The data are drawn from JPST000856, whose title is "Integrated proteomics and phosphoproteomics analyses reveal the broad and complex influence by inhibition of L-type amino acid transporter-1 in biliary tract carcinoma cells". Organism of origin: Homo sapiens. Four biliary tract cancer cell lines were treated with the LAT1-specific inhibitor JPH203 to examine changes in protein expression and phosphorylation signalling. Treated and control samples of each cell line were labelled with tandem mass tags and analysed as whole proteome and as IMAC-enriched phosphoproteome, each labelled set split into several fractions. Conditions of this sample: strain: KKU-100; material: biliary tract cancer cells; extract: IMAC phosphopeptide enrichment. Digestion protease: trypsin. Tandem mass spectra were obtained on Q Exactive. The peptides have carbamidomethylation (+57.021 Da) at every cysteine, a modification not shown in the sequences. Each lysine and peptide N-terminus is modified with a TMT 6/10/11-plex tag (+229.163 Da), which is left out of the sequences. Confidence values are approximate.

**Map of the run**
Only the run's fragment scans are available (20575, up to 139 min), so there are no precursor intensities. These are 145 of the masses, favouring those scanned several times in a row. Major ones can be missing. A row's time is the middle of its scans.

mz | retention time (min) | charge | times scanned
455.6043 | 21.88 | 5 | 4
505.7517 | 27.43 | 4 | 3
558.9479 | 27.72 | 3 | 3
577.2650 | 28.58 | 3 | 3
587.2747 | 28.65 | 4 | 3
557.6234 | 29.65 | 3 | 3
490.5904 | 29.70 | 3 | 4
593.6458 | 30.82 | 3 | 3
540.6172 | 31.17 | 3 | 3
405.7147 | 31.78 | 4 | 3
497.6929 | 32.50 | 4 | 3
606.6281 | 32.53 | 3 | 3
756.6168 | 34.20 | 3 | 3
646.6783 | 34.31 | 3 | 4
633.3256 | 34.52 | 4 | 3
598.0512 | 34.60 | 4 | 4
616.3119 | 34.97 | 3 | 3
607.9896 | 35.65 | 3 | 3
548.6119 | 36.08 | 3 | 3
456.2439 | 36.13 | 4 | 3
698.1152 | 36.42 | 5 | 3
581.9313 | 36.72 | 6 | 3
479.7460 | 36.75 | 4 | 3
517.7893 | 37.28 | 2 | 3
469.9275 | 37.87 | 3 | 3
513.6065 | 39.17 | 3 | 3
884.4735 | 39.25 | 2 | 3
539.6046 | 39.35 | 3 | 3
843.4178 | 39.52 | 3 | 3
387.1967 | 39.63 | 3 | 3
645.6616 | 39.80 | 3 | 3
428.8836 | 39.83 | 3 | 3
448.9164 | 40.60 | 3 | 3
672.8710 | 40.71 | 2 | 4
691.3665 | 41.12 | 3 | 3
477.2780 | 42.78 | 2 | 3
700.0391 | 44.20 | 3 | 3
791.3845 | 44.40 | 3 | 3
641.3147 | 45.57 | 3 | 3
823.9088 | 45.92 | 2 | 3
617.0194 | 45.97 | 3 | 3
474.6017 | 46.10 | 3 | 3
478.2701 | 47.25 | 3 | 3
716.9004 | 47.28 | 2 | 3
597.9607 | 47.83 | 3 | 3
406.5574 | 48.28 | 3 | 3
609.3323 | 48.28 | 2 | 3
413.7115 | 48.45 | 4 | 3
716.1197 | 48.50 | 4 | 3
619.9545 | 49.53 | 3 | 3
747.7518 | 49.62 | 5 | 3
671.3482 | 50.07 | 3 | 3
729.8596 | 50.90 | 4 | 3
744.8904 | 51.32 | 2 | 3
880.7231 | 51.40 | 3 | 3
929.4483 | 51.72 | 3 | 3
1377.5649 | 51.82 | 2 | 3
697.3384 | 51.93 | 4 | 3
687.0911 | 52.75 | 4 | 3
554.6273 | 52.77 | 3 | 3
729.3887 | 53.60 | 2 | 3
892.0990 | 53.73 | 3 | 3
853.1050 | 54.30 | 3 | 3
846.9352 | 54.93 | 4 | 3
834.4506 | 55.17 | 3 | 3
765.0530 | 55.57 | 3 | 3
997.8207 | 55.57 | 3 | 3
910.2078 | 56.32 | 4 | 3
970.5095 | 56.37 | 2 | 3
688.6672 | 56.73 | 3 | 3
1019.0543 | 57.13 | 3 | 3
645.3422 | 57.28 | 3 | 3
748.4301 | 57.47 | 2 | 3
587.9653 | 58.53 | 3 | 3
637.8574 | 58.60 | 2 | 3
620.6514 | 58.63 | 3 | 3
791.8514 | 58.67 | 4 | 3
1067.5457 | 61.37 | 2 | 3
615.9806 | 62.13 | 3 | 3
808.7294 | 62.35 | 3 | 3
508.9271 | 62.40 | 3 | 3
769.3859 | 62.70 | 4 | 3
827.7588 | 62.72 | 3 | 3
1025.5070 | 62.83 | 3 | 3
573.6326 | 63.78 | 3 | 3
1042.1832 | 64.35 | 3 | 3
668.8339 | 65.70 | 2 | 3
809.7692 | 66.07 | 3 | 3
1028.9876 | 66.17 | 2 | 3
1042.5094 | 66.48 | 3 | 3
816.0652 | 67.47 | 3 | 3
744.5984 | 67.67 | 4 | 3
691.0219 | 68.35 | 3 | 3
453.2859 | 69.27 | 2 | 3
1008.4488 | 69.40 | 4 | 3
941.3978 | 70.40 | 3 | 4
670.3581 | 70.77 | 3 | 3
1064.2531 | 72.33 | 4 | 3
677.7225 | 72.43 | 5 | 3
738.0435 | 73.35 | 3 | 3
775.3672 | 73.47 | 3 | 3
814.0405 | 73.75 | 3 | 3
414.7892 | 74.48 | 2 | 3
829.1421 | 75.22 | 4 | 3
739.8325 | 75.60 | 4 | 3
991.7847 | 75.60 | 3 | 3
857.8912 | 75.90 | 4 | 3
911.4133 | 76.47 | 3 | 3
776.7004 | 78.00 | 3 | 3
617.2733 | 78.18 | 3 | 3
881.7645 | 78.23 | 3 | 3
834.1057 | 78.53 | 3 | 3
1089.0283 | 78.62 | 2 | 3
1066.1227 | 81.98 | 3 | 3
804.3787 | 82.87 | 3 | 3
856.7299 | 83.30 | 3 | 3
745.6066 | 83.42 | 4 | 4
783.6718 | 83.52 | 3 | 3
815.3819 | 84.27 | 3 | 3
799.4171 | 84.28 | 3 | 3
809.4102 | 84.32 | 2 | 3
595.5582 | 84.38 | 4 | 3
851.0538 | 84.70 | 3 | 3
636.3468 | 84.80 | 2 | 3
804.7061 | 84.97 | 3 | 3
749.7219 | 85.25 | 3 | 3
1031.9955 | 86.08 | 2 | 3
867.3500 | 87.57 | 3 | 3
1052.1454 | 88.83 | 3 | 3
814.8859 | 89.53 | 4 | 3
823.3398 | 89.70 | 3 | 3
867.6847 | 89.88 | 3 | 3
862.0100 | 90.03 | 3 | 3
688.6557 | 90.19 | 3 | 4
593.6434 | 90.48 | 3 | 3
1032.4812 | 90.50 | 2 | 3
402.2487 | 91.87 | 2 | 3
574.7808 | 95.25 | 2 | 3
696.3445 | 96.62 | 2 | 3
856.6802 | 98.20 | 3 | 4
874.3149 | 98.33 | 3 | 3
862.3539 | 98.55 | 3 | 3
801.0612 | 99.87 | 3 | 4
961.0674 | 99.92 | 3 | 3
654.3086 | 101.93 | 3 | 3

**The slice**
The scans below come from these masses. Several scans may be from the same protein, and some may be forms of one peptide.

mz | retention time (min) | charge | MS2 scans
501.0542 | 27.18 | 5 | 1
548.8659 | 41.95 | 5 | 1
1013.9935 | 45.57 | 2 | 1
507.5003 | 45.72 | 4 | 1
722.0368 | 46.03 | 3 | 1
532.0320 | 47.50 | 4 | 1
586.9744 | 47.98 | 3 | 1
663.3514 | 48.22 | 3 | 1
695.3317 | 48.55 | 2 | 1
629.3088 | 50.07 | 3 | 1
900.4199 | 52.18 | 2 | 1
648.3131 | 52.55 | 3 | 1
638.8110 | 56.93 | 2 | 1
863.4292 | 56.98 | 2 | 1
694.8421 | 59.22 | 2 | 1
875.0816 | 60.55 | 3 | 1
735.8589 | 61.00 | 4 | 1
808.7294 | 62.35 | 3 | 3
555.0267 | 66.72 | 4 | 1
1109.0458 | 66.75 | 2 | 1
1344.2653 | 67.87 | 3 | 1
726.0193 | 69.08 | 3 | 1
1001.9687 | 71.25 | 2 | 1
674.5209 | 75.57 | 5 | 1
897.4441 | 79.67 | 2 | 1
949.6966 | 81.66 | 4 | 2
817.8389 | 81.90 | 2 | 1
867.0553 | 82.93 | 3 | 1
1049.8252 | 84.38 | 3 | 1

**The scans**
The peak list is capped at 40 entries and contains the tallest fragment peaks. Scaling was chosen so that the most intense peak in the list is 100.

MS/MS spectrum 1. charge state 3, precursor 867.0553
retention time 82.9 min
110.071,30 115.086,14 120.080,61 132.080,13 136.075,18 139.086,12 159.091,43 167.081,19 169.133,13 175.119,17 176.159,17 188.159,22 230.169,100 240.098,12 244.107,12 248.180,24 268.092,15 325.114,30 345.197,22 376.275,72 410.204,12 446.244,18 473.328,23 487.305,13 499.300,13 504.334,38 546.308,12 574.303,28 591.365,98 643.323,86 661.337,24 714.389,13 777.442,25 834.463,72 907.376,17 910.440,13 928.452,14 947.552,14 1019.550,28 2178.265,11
ID: DTQS[Phospho]PSTCS[Phospho]EGLLGWSQK
Estimated confidence: 0.45
Alternatives: DTQSPS[Phospho]TCS[Phospho]EGLLGWSQK 0.25; DTQS[Phospho]PS[Phospho]TCSEGLLGWSQK 0.10; DTQSPST[Phospho]CS[Phospho]EGLLGWSQK 0.10
From: 182 kDa tankyrase-1-binding protein (TNKS1BP1, Q9C0C2)
Explained peaks (first sequence): 230.169 cleaved tag; 591.365 y3; 643.323 b4-H3PO4; 376.275 y1; 834.463 y5; 159.091 imm W; 504.334 y2; 574.303 b3; 777.442 y4; 345.197 b1; 446.244 b2; 907.376 b6-H2O; 947.552 y6; 928.452 b7-H3PO4; 487.305 y2-NH3; 546.308 a3; 244.107 int GW

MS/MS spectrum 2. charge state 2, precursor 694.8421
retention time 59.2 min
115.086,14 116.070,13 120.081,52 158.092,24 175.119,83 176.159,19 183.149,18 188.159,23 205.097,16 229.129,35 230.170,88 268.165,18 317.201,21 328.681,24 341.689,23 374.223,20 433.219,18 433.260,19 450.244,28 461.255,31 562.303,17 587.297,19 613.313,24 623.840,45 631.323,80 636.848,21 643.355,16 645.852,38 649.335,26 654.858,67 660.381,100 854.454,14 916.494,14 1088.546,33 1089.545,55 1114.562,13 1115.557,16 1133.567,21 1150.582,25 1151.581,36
ID: SGSTS[Phospho]PLGFAR
Estimated confidence: 0.98
From: Serine/threonine-protein kinase ULK1 (ULK1, O75385)
Explained peaks: 660.381 y6; 230.170 cleaved tag; 175.119 y1; 631.323 b5-H3PO4; 120.081 imm F; 645.852 p-H3PO4(2+); 229.129 y2-NH3; 461.255 b3; 450.244 y4; 158.092 y1-NH3; 317.201 b1; 374.223 b2; 433.260 a3; 268.165 int PLG; 433.219 y4-NH3; 562.303 b4; 643.355 y6-NH3; 205.097 int GF

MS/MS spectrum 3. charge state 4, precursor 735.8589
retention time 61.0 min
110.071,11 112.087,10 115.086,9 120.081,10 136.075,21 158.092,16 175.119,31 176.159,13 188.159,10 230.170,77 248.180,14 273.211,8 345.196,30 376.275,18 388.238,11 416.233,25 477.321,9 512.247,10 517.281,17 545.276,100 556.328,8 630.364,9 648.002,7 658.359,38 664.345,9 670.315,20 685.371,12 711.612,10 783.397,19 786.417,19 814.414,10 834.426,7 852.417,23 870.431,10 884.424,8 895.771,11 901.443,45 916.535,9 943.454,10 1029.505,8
ID: DAELQDQEFGKRDS[Phospho]LGTYSSR
Estimated confidence: 0.99
From: 182 kDa tankyrase-1-binding protein (TNKS1BP1, Q9C0C2)
Explained peaks: 545.276 b3; 230.170 cleaved tag; 901.443 b6; 658.359 b4; 175.119 y1; 345.196 b1; 416.233 b2; 852.417 y8-H3PO4; 136.075 imm Y; 670.315 y6; 783.397 y7; 786.417 b5; 517.281 a3; 158.092 y1-NH3; 388.238 a2; 112.087 imm R-NH3; 120.081 imm F; 512.247 y4; 630.364 a4; 664.345 b13(3+); 884.424 b6-NH3; 1029.505 b7

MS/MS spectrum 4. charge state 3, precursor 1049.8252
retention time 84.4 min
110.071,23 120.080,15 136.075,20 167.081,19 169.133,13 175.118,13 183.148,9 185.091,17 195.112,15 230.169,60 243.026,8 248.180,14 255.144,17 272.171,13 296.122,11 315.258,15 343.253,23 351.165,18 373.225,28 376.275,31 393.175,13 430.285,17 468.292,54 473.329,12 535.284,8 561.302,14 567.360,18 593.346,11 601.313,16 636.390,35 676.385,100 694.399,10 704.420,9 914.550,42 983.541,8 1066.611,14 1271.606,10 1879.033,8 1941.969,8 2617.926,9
ID: ISYTPPES[Phospho]PVPSY[Phospho]ASST[Phospho]PLHVPVPR
Estimated confidence: 0.10
Alternatives: ISYTPPES[Phospho]PVPS[Phospho]YASST[Phospho]PLHVPVPR 0.10; ISYTPPES[Phospho]PVPSYAS[Phospho]ST[Phospho]PLHVPVPR 0.10; ISYT[Phospho]PPES[Phospho]PVPSYASST[Phospho]PLHVPVPR 0.05
From: Transcription factor ETV6 (ETV6, P41212), if the peptide is right
Explained peaks (first sequence): 676.385 b4-H2O; 230.169 cleaved tag; 468.292 y4; 914.550 y8; 110.071 imm H; 343.253 b1; 136.075 imm Y; 167.081 int PS-H2O; 567.360 y5; 185.091 int PS; 255.144 y2-NH3; 430.285 b2; 195.112 int PP; 315.258 a1; 272.171 y2; 175.118 y1; 593.346 b3; 694.399 b4; 704.420 y6

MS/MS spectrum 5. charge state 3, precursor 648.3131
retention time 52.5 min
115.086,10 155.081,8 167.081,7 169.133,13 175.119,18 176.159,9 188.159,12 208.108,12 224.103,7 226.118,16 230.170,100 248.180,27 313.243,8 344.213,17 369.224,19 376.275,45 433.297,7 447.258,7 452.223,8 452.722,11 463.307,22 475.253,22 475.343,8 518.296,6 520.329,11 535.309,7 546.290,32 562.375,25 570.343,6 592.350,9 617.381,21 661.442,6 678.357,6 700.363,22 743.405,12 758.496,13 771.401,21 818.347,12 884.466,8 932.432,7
ID: NMAPGAVCS[Phospho]PGESK
Estimated confidence: 0.99
From: 182 kDa tankyrase-1-binding protein (TNKS1BP1, Q9C0C2)
Explained peaks: 230.170 cleaved tag; 376.275 y1; 546.290 b3; 700.363 b5; 475.253 b2; 463.307 y2; 771.401 b6; 344.213 b1; 226.118 int APG; 743.405 a6; 592.350 y3; 447.258 a2; 518.296 a3

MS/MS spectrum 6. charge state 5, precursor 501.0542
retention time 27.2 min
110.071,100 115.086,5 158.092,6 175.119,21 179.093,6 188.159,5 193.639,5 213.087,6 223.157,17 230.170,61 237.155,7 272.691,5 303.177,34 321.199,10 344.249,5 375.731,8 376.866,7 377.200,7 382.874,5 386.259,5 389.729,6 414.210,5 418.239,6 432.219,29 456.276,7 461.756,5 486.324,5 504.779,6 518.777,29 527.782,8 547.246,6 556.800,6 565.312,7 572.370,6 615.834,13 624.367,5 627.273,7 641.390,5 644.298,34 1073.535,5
ID: RSVS[Phospho]HGSNHTQKPDEQR
Estimated confidence: 0.98
From: Protein PRRC2C (PRRC2C, Q9Y520)
Explained peaks: 110.071 imm H; 230.170 cleaved tag; 303.177 y2; 644.298 y5; 518.777 b8-H3PO4(2+); 432.219 y3; 175.119 y1; 615.834 y8(2+); 321.199 b4-H3PO4(2+); 237.155 b2(2+); 456.276 b2-NH3; 627.273 y5-NH3; 565.312 y7(2+); 547.246 y4; 572.370 b3; 213.087 int PD; 418.239 b6-H3PO4(2+); 158.092 y1-NH3; 556.800 y7-NH3(2+); 389.729 b5-H3PO4(2+); 193.639 b1(2+); 486.324 int QK; 414.210 y3-H2O; 641.390 b4-H3PO4; 461.756 b7-H3PO4(2+)

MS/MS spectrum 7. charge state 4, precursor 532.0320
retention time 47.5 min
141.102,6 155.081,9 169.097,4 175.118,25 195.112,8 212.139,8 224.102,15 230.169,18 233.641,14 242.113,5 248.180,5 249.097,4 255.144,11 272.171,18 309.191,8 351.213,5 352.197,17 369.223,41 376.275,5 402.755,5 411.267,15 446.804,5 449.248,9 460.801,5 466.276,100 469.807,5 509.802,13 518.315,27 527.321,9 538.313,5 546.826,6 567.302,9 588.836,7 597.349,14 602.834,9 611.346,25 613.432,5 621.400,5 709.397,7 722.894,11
ID: LRRPS[Phospho]VN[Deamidated]GEPGSVPPPR
Estimated confidence: 0.90
From: EH domain-binding protein 1-like protein 1 (EHBP1L1, Q8N3D4)
Explained peaks: 466.276 y4; 369.223 y3; 518.315 b7-H3PO4(2+); 611.346 b9-H3PO4(2+); 175.118 y1; 230.169 cleaved tag; 272.171 y2; 352.197 y3-NH3; 224.102 int PGS-H2O; 411.267 b5-H3PO4(2+); 233.641 y4(2+); 255.144 y2-NH3; 155.081 int PG; 449.248 y4-NH3; 567.302 b7(2+); 195.112 int PP; 709.397 y7; 546.826 b8-H3PO4(2+); 242.113 int PGS; 460.801 b6-H3PO4(2+); 351.213 y3-H2O

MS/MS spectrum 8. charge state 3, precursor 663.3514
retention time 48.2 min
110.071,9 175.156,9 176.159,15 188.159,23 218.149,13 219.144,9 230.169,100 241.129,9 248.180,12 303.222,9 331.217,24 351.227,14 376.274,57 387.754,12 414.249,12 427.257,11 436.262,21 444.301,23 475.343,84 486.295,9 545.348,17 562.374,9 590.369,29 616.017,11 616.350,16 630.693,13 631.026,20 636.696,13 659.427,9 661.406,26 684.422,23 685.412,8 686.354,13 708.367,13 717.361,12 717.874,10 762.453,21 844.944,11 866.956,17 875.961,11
ID: TLTRTS[Phospho]QETADVK
Estimated confidence: 0.75
Alternatives: TLTRT[Phospho]SQETADVK 0.25
From: Nuclear pore complex protein Nup93 (NUP93, Q8N1F7)
Explained peaks (first sequence): 230.169 cleaved tag; 475.343 y2; 376.274 y1; 590.369 y3; 661.406 y4; 331.217 b1; 684.422 b4-NH3; 444.301 b2; 762.453 y5; 436.262 b6-H3PO4(2+); 631.026 p-H3PO4(3+) iso1; 545.348 b3; 351.227 b4(2+); 630.693 p-H3PO4(3+); 708.367 b11-H3PO4(2+); 303.222 a1

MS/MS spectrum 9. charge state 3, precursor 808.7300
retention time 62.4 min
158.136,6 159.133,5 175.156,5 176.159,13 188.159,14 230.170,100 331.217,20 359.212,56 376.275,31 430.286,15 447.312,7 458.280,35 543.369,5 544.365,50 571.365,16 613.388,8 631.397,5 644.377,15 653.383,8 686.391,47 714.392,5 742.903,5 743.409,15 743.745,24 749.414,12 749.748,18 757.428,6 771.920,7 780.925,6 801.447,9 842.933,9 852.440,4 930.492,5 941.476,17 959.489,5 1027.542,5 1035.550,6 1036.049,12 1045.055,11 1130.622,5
ID: none found

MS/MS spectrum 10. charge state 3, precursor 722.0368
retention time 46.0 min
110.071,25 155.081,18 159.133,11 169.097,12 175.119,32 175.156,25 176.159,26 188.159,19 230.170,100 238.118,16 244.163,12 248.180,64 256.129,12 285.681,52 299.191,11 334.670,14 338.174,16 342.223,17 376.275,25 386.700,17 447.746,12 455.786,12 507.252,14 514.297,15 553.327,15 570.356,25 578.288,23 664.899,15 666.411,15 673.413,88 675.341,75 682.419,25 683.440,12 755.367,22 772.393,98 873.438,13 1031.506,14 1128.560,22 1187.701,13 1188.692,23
ID: TRT[Phospho]LPGTPGTTPPAASSSR
Estimated confidence: 0.90
Alternatives: T[Phospho]RTLPGTPGTTPPAASSSR 0.10
From: Dystrophia myotonica WD repeat-containing protein (DMWD, Q09019)
Explained peaks (first sequence): 230.170 cleaved tag; 772.393 y8; 675.341 y7; 285.681 b3-H3PO4(2+); 175.119 y1; 570.356 b3-H3PO4; 578.288 y6; 1128.560 y12; 755.367 y8-NH3; 155.081 int PG; 386.700 y8(2+); 342.223 b4-H3PO4(2+); 238.118 int PGT-H2O; 338.174 y7(2+); 334.670 b3(2+); 1031.506 y11; 507.252 y5; 873.438 y9; 169.097 int PA; 683.440 b4-H3PO4; 256.129 int PGT; 244.163 b2(2+)

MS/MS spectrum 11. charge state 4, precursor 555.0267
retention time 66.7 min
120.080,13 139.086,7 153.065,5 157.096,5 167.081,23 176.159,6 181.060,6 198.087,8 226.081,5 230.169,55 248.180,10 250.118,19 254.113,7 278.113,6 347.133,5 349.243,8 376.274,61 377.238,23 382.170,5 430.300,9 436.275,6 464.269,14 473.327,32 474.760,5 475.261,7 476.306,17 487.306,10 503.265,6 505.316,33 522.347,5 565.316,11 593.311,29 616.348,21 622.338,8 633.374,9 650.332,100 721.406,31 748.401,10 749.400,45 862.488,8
ID: FSEGVLQS[Phospho]PSQDQEK
Estimated confidence: 0.85
Alternatives: FSEGVLQSPS[Phospho]QDQEK 0.15
From: 182 kDa tankyrase-1-binding protein (TNKS1BP1, Q9C0C2)
Explained peaks (first sequence): 650.332 b4; 376.274 y1; 230.169 cleaved tag; 749.400 b5; 505.316 y2; 721.406 a5; 593.311 b3; 377.238 b1; 616.348 y3-NH3; 464.269 b2; 120.080 imm F; 565.316 a3; 487.306 y2-H2O; 748.401 y4; 633.374 y3; 622.338 a4; 862.488 b6; 349.243 a1; 436.275 a2; 157.096 int GV

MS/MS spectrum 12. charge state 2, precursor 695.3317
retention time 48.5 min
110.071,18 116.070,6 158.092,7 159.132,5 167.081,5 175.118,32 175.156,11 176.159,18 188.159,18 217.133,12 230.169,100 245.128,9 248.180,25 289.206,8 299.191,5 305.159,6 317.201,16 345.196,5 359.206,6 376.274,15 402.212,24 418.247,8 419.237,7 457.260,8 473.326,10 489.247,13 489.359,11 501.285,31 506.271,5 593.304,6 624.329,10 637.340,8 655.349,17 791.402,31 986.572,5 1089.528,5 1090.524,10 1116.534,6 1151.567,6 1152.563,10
ID: STT[Phospho]PTSSPFR
Estimated confidence: 0.98
From: Protein PRRC2C (PRRC2C, Q9Y520)
Explained peaks: 230.169 cleaved tag; 175.118 y1; 791.402 y7; 501.285 b3-H3PO4; 402.212 y3-NH3; 317.201 b1; 489.247 y4-NH3; 289.206 a1; 418.247 b2; 158.092 y1-NH3; 419.237 y3; 305.159 y2-NH3; 593.304 y5; 506.271 y4

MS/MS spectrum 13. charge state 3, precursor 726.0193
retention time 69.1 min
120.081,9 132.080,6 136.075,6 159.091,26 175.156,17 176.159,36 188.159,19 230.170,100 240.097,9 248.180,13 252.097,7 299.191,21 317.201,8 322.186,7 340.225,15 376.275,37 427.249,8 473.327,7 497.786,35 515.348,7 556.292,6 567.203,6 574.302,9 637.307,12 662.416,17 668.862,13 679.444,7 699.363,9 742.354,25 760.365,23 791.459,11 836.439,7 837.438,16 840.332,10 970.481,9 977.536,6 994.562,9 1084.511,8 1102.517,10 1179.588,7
ID: S[Phospho]QEADVQDWEFRK
Estimated confidence: 0.99
From: 182 kDa tankyrase-1-binding protein (TNKS1BP1, Q9C0C2)
Explained peaks: 230.170 cleaved tag; 376.275 y1; 497.786 y5(2+); 159.091 imm W; 742.354 b5-H3PO4; 662.416 y3-NH3; 340.225 y3(2+); 668.862 y8(2+); 791.459 y4-NH3; 840.332 b5; 120.081 imm F; 994.562 y5; 1084.511 b8-H3PO4; 427.249 b2-H3PO4; 679.444 y3; 515.348 y2-NH3; 556.292 b3-H3PO4; 977.536 y5-NH3

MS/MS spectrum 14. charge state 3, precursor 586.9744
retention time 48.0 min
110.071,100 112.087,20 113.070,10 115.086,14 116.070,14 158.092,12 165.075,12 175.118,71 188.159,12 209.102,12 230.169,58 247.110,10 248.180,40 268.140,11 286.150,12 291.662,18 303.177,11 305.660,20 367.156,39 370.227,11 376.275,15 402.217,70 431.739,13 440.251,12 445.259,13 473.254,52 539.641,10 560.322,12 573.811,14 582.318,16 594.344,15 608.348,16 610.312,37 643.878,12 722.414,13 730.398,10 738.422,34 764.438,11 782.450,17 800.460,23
ID: GDAHLRPTS[Phospho]LVQR
Estimated confidence: 0.60
Alternatives: GDAHLRPT[Phospho]SLVQR 0.30
From: 182 kDa tankyrase-1-binding protein (TNKS1BP1, Q9C0C2)
Explained peaks (first sequence): 110.071 imm H; 175.118 y1; 402.217 b2; 230.169 cleaved tag; 473.254 b3; 610.312 b4; 305.660 b4(2+); 112.087 imm R-NH3; 782.450 y7-H3PO4; 582.318 a4; 573.811 b9-H3PO4(2+); 431.739 b6-NH3(2+); 445.259 a3; 286.150 y2-NH3; 440.251 b6(2+); 209.102 int AH; 158.092 y1-NH3; 303.177 y2

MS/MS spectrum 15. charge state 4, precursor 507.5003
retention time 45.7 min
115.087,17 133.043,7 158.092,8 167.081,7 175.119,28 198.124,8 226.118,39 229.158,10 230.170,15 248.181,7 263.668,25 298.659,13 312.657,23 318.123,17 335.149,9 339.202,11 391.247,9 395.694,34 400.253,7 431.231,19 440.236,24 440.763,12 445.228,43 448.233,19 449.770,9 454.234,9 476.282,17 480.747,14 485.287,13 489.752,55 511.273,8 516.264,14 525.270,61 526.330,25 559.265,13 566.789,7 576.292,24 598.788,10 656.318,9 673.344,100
ID: ARS[Phospho]PSVAAM[Oxidation]ASPQLCR
Estimated confidence: 0.98
From: Isoform 2 of 3-mercaptopyruvate sulfurtransferase (MPST, P25325-2)
Explained peaks: 673.344 y5; 525.270 b8(2+); 489.752 b7(2+); 445.228 b6-H2O(2+); 226.118 int PQ; 395.694 b5-H2O(2+); 175.119 y1; 526.330 b3-H3PO4; 263.668 b3-H3PO4(2+); 576.292 y4; 312.657 b3(2+); 448.233 y3; 476.282 b8-H3PO4(2+); 318.123 y2-NH3; 230.170 cleaved tag; 516.264 b8-H2O(2+); 480.747 b7-H2O(2+); 559.265 y4-NH3; 440.763 b7-H3PO4(2+); 339.202 int PQL; 598.788 b9(2+); 229.158 b2(2+); 335.149 y2; 454.234 b6(2+); 656.318 y5-NH3; 198.124 int PQ-CO; 158.092 y1-NH3; 133.043 imm C(cam)

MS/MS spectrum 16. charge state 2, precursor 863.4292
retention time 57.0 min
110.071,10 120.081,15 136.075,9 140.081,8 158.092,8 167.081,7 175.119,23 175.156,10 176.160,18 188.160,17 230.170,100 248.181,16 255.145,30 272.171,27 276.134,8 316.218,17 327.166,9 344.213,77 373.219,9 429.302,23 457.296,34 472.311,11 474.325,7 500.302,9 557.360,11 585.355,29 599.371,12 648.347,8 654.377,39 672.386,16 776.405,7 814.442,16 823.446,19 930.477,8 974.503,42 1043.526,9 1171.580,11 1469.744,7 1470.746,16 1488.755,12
ID: NLQS[Phospho]PTQFQTPR
Estimated confidence: 0.95
Alternatives: NLQSPT[Phospho]QFQTPR 0.05
From: Serine/threonine-protein kinase ULK1 (ULK1, O75385)
Explained peaks (first sequence): 230.170 cleaved tag; 344.213 b1; 974.503 y8; 654.377 b4-H3PO4; 457.296 b2; 255.145 y2-NH3; 585.355 b3; 272.171 y2; 429.302 a2; 175.119 y1; 316.218 a1; 814.442 p-H3PO4(2+); 120.081 imm F; 1171.580 y10-H3PO4; 557.360 a3; 373.219 y3; 1043.526 y9-H3PO4; 327.166 int PTQ; 648.347 y5; 158.092 y1-NH3; 276.134 int QF; 776.405 y6

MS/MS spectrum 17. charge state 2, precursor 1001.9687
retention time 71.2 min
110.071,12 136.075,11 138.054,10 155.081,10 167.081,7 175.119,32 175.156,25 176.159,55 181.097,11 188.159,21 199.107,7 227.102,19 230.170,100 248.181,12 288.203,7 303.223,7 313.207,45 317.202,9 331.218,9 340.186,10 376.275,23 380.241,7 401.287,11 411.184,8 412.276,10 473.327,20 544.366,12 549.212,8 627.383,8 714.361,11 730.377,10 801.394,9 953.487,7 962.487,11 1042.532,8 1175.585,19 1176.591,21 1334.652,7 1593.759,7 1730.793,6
ID: T[Phospho]VCGTPGYCAPEILR
Estimated confidence: 0.85
Alternatives: TVCGT[Phospho]PGYCAPEILR 0.10
From: Calcium/calmodulin-dependent protein kinase type IV (CAMK4, Q16566)
Explained peaks (first sequence): 230.170 cleaved tag; 175.119 y1; 1176.591 y10 iso1; 1175.585 y10; 136.075 imm Y; 401.287 y3; 412.276 b2-H3PO4; 730.377 b5-H3PO4; 627.383 y5; 411.184 b1; 288.203 y2

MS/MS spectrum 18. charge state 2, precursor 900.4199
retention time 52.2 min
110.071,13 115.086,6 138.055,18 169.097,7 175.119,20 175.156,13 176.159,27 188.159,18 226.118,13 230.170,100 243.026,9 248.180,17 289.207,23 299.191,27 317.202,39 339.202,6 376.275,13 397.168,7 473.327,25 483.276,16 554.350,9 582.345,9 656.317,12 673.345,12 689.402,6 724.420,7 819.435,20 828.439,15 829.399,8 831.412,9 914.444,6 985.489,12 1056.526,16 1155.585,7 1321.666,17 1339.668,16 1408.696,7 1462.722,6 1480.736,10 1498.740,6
ID: S[Phospho]PSVAAM[Oxidation]ASPQLCR
Estimated confidence: 0.75
Alternatives: SPS[Phospho]VAAM[Oxidation]ASPQLCR 0.10
From: Isoform 2 of 3-mercaptopyruvate sulfurtransferase (MPST, P25325-2)
Explained peaks (first sequence): 230.170 cleaved tag; 175.119 y1; 483.276 b3-H3PO4; 1056.526 y10-CH4SO; 673.345 y5; 985.489 y9-CH4SO; 656.317 y5-NH3; 831.412 y7; 582.345 b4-H3PO4; 397.168 b1; 724.420 b6-H3PO4

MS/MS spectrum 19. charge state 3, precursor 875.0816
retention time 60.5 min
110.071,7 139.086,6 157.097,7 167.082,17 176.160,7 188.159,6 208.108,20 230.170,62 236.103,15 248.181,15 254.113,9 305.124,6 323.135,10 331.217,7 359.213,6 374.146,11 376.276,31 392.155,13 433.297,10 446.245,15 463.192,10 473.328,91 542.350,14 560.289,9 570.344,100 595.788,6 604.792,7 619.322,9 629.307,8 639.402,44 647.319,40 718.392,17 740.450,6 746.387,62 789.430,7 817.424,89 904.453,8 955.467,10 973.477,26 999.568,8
ID: TDNSVASS[Phospho]PSSAISTATPS[Phospho]PK
Estimated confidence: 0.90
From: Lysine-specific demethylase 6A (KDM6A, O15550)
Explained peaks: 473.328 y2; 817.424 b6; 230.170 cleaved tag; 746.387 b5; 639.402 y4-H3PO4; 647.319 b4; 376.276 y1; 973.477 b8-H3PO4; 718.392 a5; 446.245 b2; 542.350 y3-H3PO4; 619.322 a4; 560.289 b3; 999.568 y8-H3PO4; 904.453 b7; 629.307 b4-H2O; 331.217 b1; 789.430 a6; 740.450 y5-H3PO4

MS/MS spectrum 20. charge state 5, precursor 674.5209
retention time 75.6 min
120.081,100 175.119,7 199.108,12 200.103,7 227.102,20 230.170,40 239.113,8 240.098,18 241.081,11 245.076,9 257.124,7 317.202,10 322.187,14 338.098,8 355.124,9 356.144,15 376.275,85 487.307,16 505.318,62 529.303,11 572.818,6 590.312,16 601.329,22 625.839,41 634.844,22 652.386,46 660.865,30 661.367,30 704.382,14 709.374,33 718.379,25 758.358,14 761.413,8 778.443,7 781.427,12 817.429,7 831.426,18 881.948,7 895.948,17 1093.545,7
ID: SFGTRPLS[Phospho]SGFSPEEAQQQDEEFEK
Estimated confidence: 0.90
Alternatives: SFGTRPLSS[Phospho]GFSPEEAQQQDEEFEK 0.10
From: 182 kDa tankyrase-1-binding protein (TNKS1BP1, Q9C0C2)
Explained peaks (first sequence): 120.081 imm F; 376.275 y1; 505.318 y2; 652.386 y3; 230.170 cleaved tag; 718.379 b12-H3PO4(2+); 601.329 b10-H3PO4(2+); 227.102 int PE; 831.426 b14-H3PO4(2+); 895.948 b15-H3PO4(2+); 487.307 y2-H2O; 356.144 int PEE; 758.358 b12-H2O(2+); 199.108 int PE-CO; 781.427 y4; 529.303 b8-H3PO4(2+); 317.202 b1; 245.076 int DE; 761.413 b5-NH3; 200.103 int AQ; 257.124 int QQ; 778.443 b5; 572.818 b9-H3PO4(2+)

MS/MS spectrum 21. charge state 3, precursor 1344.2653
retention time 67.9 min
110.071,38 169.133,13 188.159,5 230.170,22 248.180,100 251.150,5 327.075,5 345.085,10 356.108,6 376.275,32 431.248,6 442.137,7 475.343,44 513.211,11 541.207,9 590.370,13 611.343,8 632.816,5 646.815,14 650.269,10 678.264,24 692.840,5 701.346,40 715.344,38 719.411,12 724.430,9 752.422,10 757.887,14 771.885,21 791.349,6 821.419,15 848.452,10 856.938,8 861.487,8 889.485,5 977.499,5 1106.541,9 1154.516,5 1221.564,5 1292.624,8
ID: no peptide assigned

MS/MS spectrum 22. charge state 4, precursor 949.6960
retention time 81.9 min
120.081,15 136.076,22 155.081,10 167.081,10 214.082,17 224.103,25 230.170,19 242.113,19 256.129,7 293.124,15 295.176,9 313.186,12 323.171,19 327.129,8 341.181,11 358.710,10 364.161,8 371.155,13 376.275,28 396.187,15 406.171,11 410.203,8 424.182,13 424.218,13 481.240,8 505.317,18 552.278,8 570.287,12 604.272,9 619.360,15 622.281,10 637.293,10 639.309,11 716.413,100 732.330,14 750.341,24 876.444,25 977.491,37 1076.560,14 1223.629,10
ID: no reliable match

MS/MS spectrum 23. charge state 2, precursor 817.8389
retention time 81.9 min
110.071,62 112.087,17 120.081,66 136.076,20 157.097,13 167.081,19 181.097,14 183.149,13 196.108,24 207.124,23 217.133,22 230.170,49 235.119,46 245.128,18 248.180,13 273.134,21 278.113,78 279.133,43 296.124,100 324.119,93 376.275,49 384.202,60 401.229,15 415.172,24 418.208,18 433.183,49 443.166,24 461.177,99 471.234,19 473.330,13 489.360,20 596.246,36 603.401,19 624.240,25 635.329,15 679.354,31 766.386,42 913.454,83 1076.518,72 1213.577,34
ID: no peptide assigned

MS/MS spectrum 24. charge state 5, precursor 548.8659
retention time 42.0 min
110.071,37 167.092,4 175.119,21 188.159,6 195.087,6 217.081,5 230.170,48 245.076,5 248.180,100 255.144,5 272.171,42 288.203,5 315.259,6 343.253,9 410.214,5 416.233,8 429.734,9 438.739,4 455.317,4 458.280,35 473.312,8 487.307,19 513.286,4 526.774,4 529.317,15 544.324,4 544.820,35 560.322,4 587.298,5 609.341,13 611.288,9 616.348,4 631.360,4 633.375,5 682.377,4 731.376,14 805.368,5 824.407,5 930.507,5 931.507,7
ID: no confident match

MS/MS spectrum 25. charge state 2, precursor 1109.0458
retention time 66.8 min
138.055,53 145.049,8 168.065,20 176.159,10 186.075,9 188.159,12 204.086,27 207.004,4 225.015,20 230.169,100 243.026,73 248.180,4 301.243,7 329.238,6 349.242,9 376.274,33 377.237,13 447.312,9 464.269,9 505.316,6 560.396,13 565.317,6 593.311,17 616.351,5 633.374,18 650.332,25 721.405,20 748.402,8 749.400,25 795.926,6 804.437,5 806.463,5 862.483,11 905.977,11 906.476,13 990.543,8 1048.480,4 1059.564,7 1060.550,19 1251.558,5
The same neutral mass as scan 11, in a different charge state and at about the same time. Shared peaks include scan 11's b3, b4, b5, b6, y1, y2, y3 and y4.
ID: FSEGVLQS[Phospho]PSQDQEK
Estimated confidence: 0.95
From: 182 kDa tankyrase-1-binding protein (TNKS1BP1, Q9C0C2)
Explained peaks: 230.169 cleaved tag; 376.274 y1; 650.332 b4; 749.400 b5; 721.405 a5; 1060.550 y7; 633.374 y3; 593.311 b3; 377.237 b1; 862.483 b6; 349.242 a1; 464.269 b2; 748.402 y4; 990.543 b7; 1059.564 b8-H3PO4; 505.316 y2; 565.317 a3; 616.351 y3-NH3

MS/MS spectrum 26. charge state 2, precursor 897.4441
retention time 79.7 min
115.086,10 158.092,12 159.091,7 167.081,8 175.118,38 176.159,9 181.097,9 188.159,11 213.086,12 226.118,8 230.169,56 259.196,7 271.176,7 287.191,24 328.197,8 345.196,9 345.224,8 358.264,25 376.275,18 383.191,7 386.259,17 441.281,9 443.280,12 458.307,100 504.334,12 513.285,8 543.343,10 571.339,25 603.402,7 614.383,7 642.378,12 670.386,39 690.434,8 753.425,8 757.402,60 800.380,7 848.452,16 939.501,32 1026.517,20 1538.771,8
ID: GVGQADWT[Phospho]PDLGLR
Estimated confidence: 0.99
From: 182 kDa tankyrase-1-binding protein (TNKS1BP1, Q9C0C2)
Explained peaks: 458.307 y4; 757.402 b6; 230.169 cleaved tag; 670.386 y6; 175.118 y1; 939.501 y8-H3PO4; 571.339 b4; 358.264 a2; 287.191 b1; 1026.517 b8-H3PO4; 386.259 b2; 848.452 p-H3PO4(2+); 158.092 y1-NH3; 642.378 b5; 443.280 b3; 213.086 int PD; 543.343 a4; 441.281 y4-NH3; 345.224 y3; 328.197 y3-NH3; 753.425 y7-H3PO4; 159.091 imm W; 259.196 a1; 614.383 a5; 271.176 y2-NH3; 383.191 int PDLG

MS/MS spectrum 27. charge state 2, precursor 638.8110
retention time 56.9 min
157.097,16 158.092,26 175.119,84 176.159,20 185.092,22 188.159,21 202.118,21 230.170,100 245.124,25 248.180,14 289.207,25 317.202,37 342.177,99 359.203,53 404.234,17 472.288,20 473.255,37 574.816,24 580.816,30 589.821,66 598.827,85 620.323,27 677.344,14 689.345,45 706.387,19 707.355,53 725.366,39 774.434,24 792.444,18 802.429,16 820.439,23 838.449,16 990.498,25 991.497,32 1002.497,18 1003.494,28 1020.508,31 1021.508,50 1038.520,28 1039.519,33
ID: SSS[Phospho]FSLPSR
Estimated confidence: 0.95
From: Protein FAM53B (FAM53B, Q14153)
Explained peaks: 230.170 cleaved tag; 342.177 y3-NH3; 175.119 y1; 589.821 p-H3PO4(2+); 707.355 b5-H3PO4; 359.203 y3; 473.255 b3-H3PO4; 317.202 b1; 620.323 b4-H3PO4; 158.092 y1-NH3; 245.124 y2-NH3; 289.207 a1; 820.439 b6-H3PO4; 185.092 int PS; 472.288 y4; 706.387 y6; 404.234 b2; 157.097 int PS-CO

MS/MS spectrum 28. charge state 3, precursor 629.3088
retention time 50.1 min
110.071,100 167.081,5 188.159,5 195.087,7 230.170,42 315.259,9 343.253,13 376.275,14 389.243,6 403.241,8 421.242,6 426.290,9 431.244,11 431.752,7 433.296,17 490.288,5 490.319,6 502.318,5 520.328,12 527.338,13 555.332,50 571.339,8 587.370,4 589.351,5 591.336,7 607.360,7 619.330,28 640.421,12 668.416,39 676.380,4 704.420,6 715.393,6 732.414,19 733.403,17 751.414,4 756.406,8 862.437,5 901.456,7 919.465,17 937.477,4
ID: LM[Oxidation]ELHGEGS[Phospho]SSGK
Estimated confidence: 0.75
Alternatives: LM[Oxidation]ELHGEGSS[Phospho]SGK 0.20
From: Small ribosomal subunit protein eS1 (RPS3A, P61247)
Explained peaks (first sequence): 110.071 imm H; 555.332 b3-CH4SO; 230.170 cleaved tag; 668.416 b4-CH4SO; 619.330 b3; 732.414 b4; 433.296 y2; 919.465 y8-H3PO4; 733.403 y6-H3PO4; 376.275 y1; 343.253 b1; 520.328 y3; 426.290 b2-CH4SO; 315.259 a1; 607.360 y4; 195.087 int HG; 591.336 a3; 704.420 a4; 862.437 y7-H3PO4; 589.351 y4-H2O; 490.288 b2; 502.318 y3-H2O; 676.380 y5-H3PO4

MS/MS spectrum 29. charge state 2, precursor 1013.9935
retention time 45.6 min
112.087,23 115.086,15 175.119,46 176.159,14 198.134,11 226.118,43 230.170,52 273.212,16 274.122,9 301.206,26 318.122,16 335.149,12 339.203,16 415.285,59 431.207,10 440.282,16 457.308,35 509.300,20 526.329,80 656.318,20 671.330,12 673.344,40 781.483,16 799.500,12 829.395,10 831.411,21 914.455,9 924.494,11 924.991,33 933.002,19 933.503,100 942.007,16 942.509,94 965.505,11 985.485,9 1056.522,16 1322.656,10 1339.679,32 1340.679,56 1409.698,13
The same neutral mass as scan 15, in a different charge state and at about the same time. The peaks in common include that scan's y1, y2 and y5.
ID: ARS[Phospho]PSVAAM[Oxidation]ASPQLCR
Estimated confidence: 0.75
Alternatives: ARSPS[Phospho]VAAM[Oxidation]ASPQLCR 0.10; ARSPSVAAM[Oxidation]AS[Phospho]PQLCR 0.05
From: Isoform 2 of 3-mercaptopyruvate sulfurtransferase (MPST, P25325-2)
Explained peaks (first sequence): 526.329 b3-H3PO4; 230.170 cleaved tag; 175.119 y1; 673.344 y5; 457.308 b2; 1339.679 y13-CH4SO; 301.206 b1; 112.087 imm R-NH3; 831.411 y7; 656.318 y5-NH3; 440.282 b2-NH3; 318.122 y2-NH3; 339.203 int PQL; 1056.522 y10-CH4SO; 273.212 a1; 335.149 y2; 431.207 y3-NH3; 914.455 y8-CH4SO; 985.485 y9-CH4SO

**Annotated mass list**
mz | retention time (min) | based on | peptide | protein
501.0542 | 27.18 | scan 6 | RSVS[Phospho]HGSNHTQKPDEQR | PRRC2C
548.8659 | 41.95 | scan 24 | no label | -
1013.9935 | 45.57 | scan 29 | ARS[Phospho]PSVAAM[Oxidation]ASPQLCR (site uncertain) | MPST
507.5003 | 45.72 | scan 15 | ARS[Phospho]PSVAAM[Oxidation]ASPQLCR | MPST
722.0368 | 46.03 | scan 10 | TRT[Phospho]LPGTPGTTPPAASSSR (site uncertain) | DMWD
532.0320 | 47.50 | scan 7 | LRRPS[Phospho]VN[Deamidated]GEPGSVPPPR | EHBP1L1
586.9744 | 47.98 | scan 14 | GDAHLRPTS[Phospho]LVQR (site uncertain) | TNKS1BP1
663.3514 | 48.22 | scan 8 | TLTRTS[Phospho]QETADVK (site uncertain) | NUP93
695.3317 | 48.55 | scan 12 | STT[Phospho]PTSSPFR | PRRC2C
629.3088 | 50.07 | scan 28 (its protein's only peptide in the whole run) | LM[Oxidation]ELHGEGS[Phospho]SSGK (site uncertain) | RPS3A (rests on one peptide)
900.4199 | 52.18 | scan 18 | S[Phospho]PSVAAM[Oxidation]ASPQLCR (site uncertain) | MPST
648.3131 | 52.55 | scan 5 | NMAPGAVCS[Phospho]PGESK | TNKS1BP1
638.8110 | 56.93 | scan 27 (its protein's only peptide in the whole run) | SSS[Phospho]FSLPSR | FAM53B (rests on one peptide)
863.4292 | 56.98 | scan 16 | NLQS[Phospho]PTQFQTPR (site uncertain) | ULK1
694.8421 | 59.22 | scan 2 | SGSTS[Phospho]PLGFAR | ULK1
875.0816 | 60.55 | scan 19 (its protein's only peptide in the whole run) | TDNSVASS[Phospho]PSSAISTATPS[Phospho]PK | KDM6A (rests on one peptide)
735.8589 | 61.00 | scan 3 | DAELQDQEFGKRDS[Phospho]LGTYSSR | TNKS1BP1
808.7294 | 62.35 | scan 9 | no label | -
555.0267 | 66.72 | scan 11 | FSEGVLQS[Phospho]PSQDQEK (site uncertain) | TNKS1BP1
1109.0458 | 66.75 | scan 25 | FSEGVLQS[Phospho]PSQDQEK | TNKS1BP1
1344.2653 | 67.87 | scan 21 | no label | -
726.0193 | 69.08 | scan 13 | S[Phospho]QEADVQDWEFRK | TNKS1BP1
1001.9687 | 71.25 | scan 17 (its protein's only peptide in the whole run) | T[Phospho]VCGTPGYCAPEILR (site uncertain) | CAMK4 (rests on one peptide)
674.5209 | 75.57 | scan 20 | SFGTRPLS[Phospho]SGFSPEEAQQQDEEFEK (site uncertain) | TNKS1BP1
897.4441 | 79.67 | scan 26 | GVGQADWT[Phospho]PDLGLR | TNKS1BP1
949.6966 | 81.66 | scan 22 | no label | -
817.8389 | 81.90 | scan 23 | no label | -
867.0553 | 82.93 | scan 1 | DTQS[Phospho]PSTCS[Phospho]EGLLGWSQK (site uncertain) | TNKS1BP1
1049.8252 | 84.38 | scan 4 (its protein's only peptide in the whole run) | ISYTPPES[Phospho]PVPSY[Phospho]ASST[Phospho]PLHVPVPR (only a guess) | ETV6, if the peptide is right (rests on one peptide)

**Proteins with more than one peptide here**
- Scans 1, 3, 5, 11, 13, 14, 20, 25 and 26: 8 peptides of 182 kDa tankyrase-1-binding protein (TNKS1BP1, Q9C0C2). These scans cover residues 414-426, 428-442, 709-726, 836-848, 859-879, 976-1000 and 1275-1302 of its 1729 residues.
- Scans 2 and 16: 2 peptides of Serine/threonine-protein kinase ULK1 (ULK1, O75385). These scans cover residues 447-458 and 465-475 of its 1050 residues.
- Scans 6 and 12: 2 peptides of Protein PRRC2C (PRRC2C, Q9Y520). These scans cover residues 923-939 and 2680-2689 of its 2896 residues.
- Scans 15, 18 and 29: 2 peptides of Isoform 2 of 3-mercaptopyruvate sulfurtransferase (MPST, P25325-2). These scans cover residues 13-28 of its 317 residues.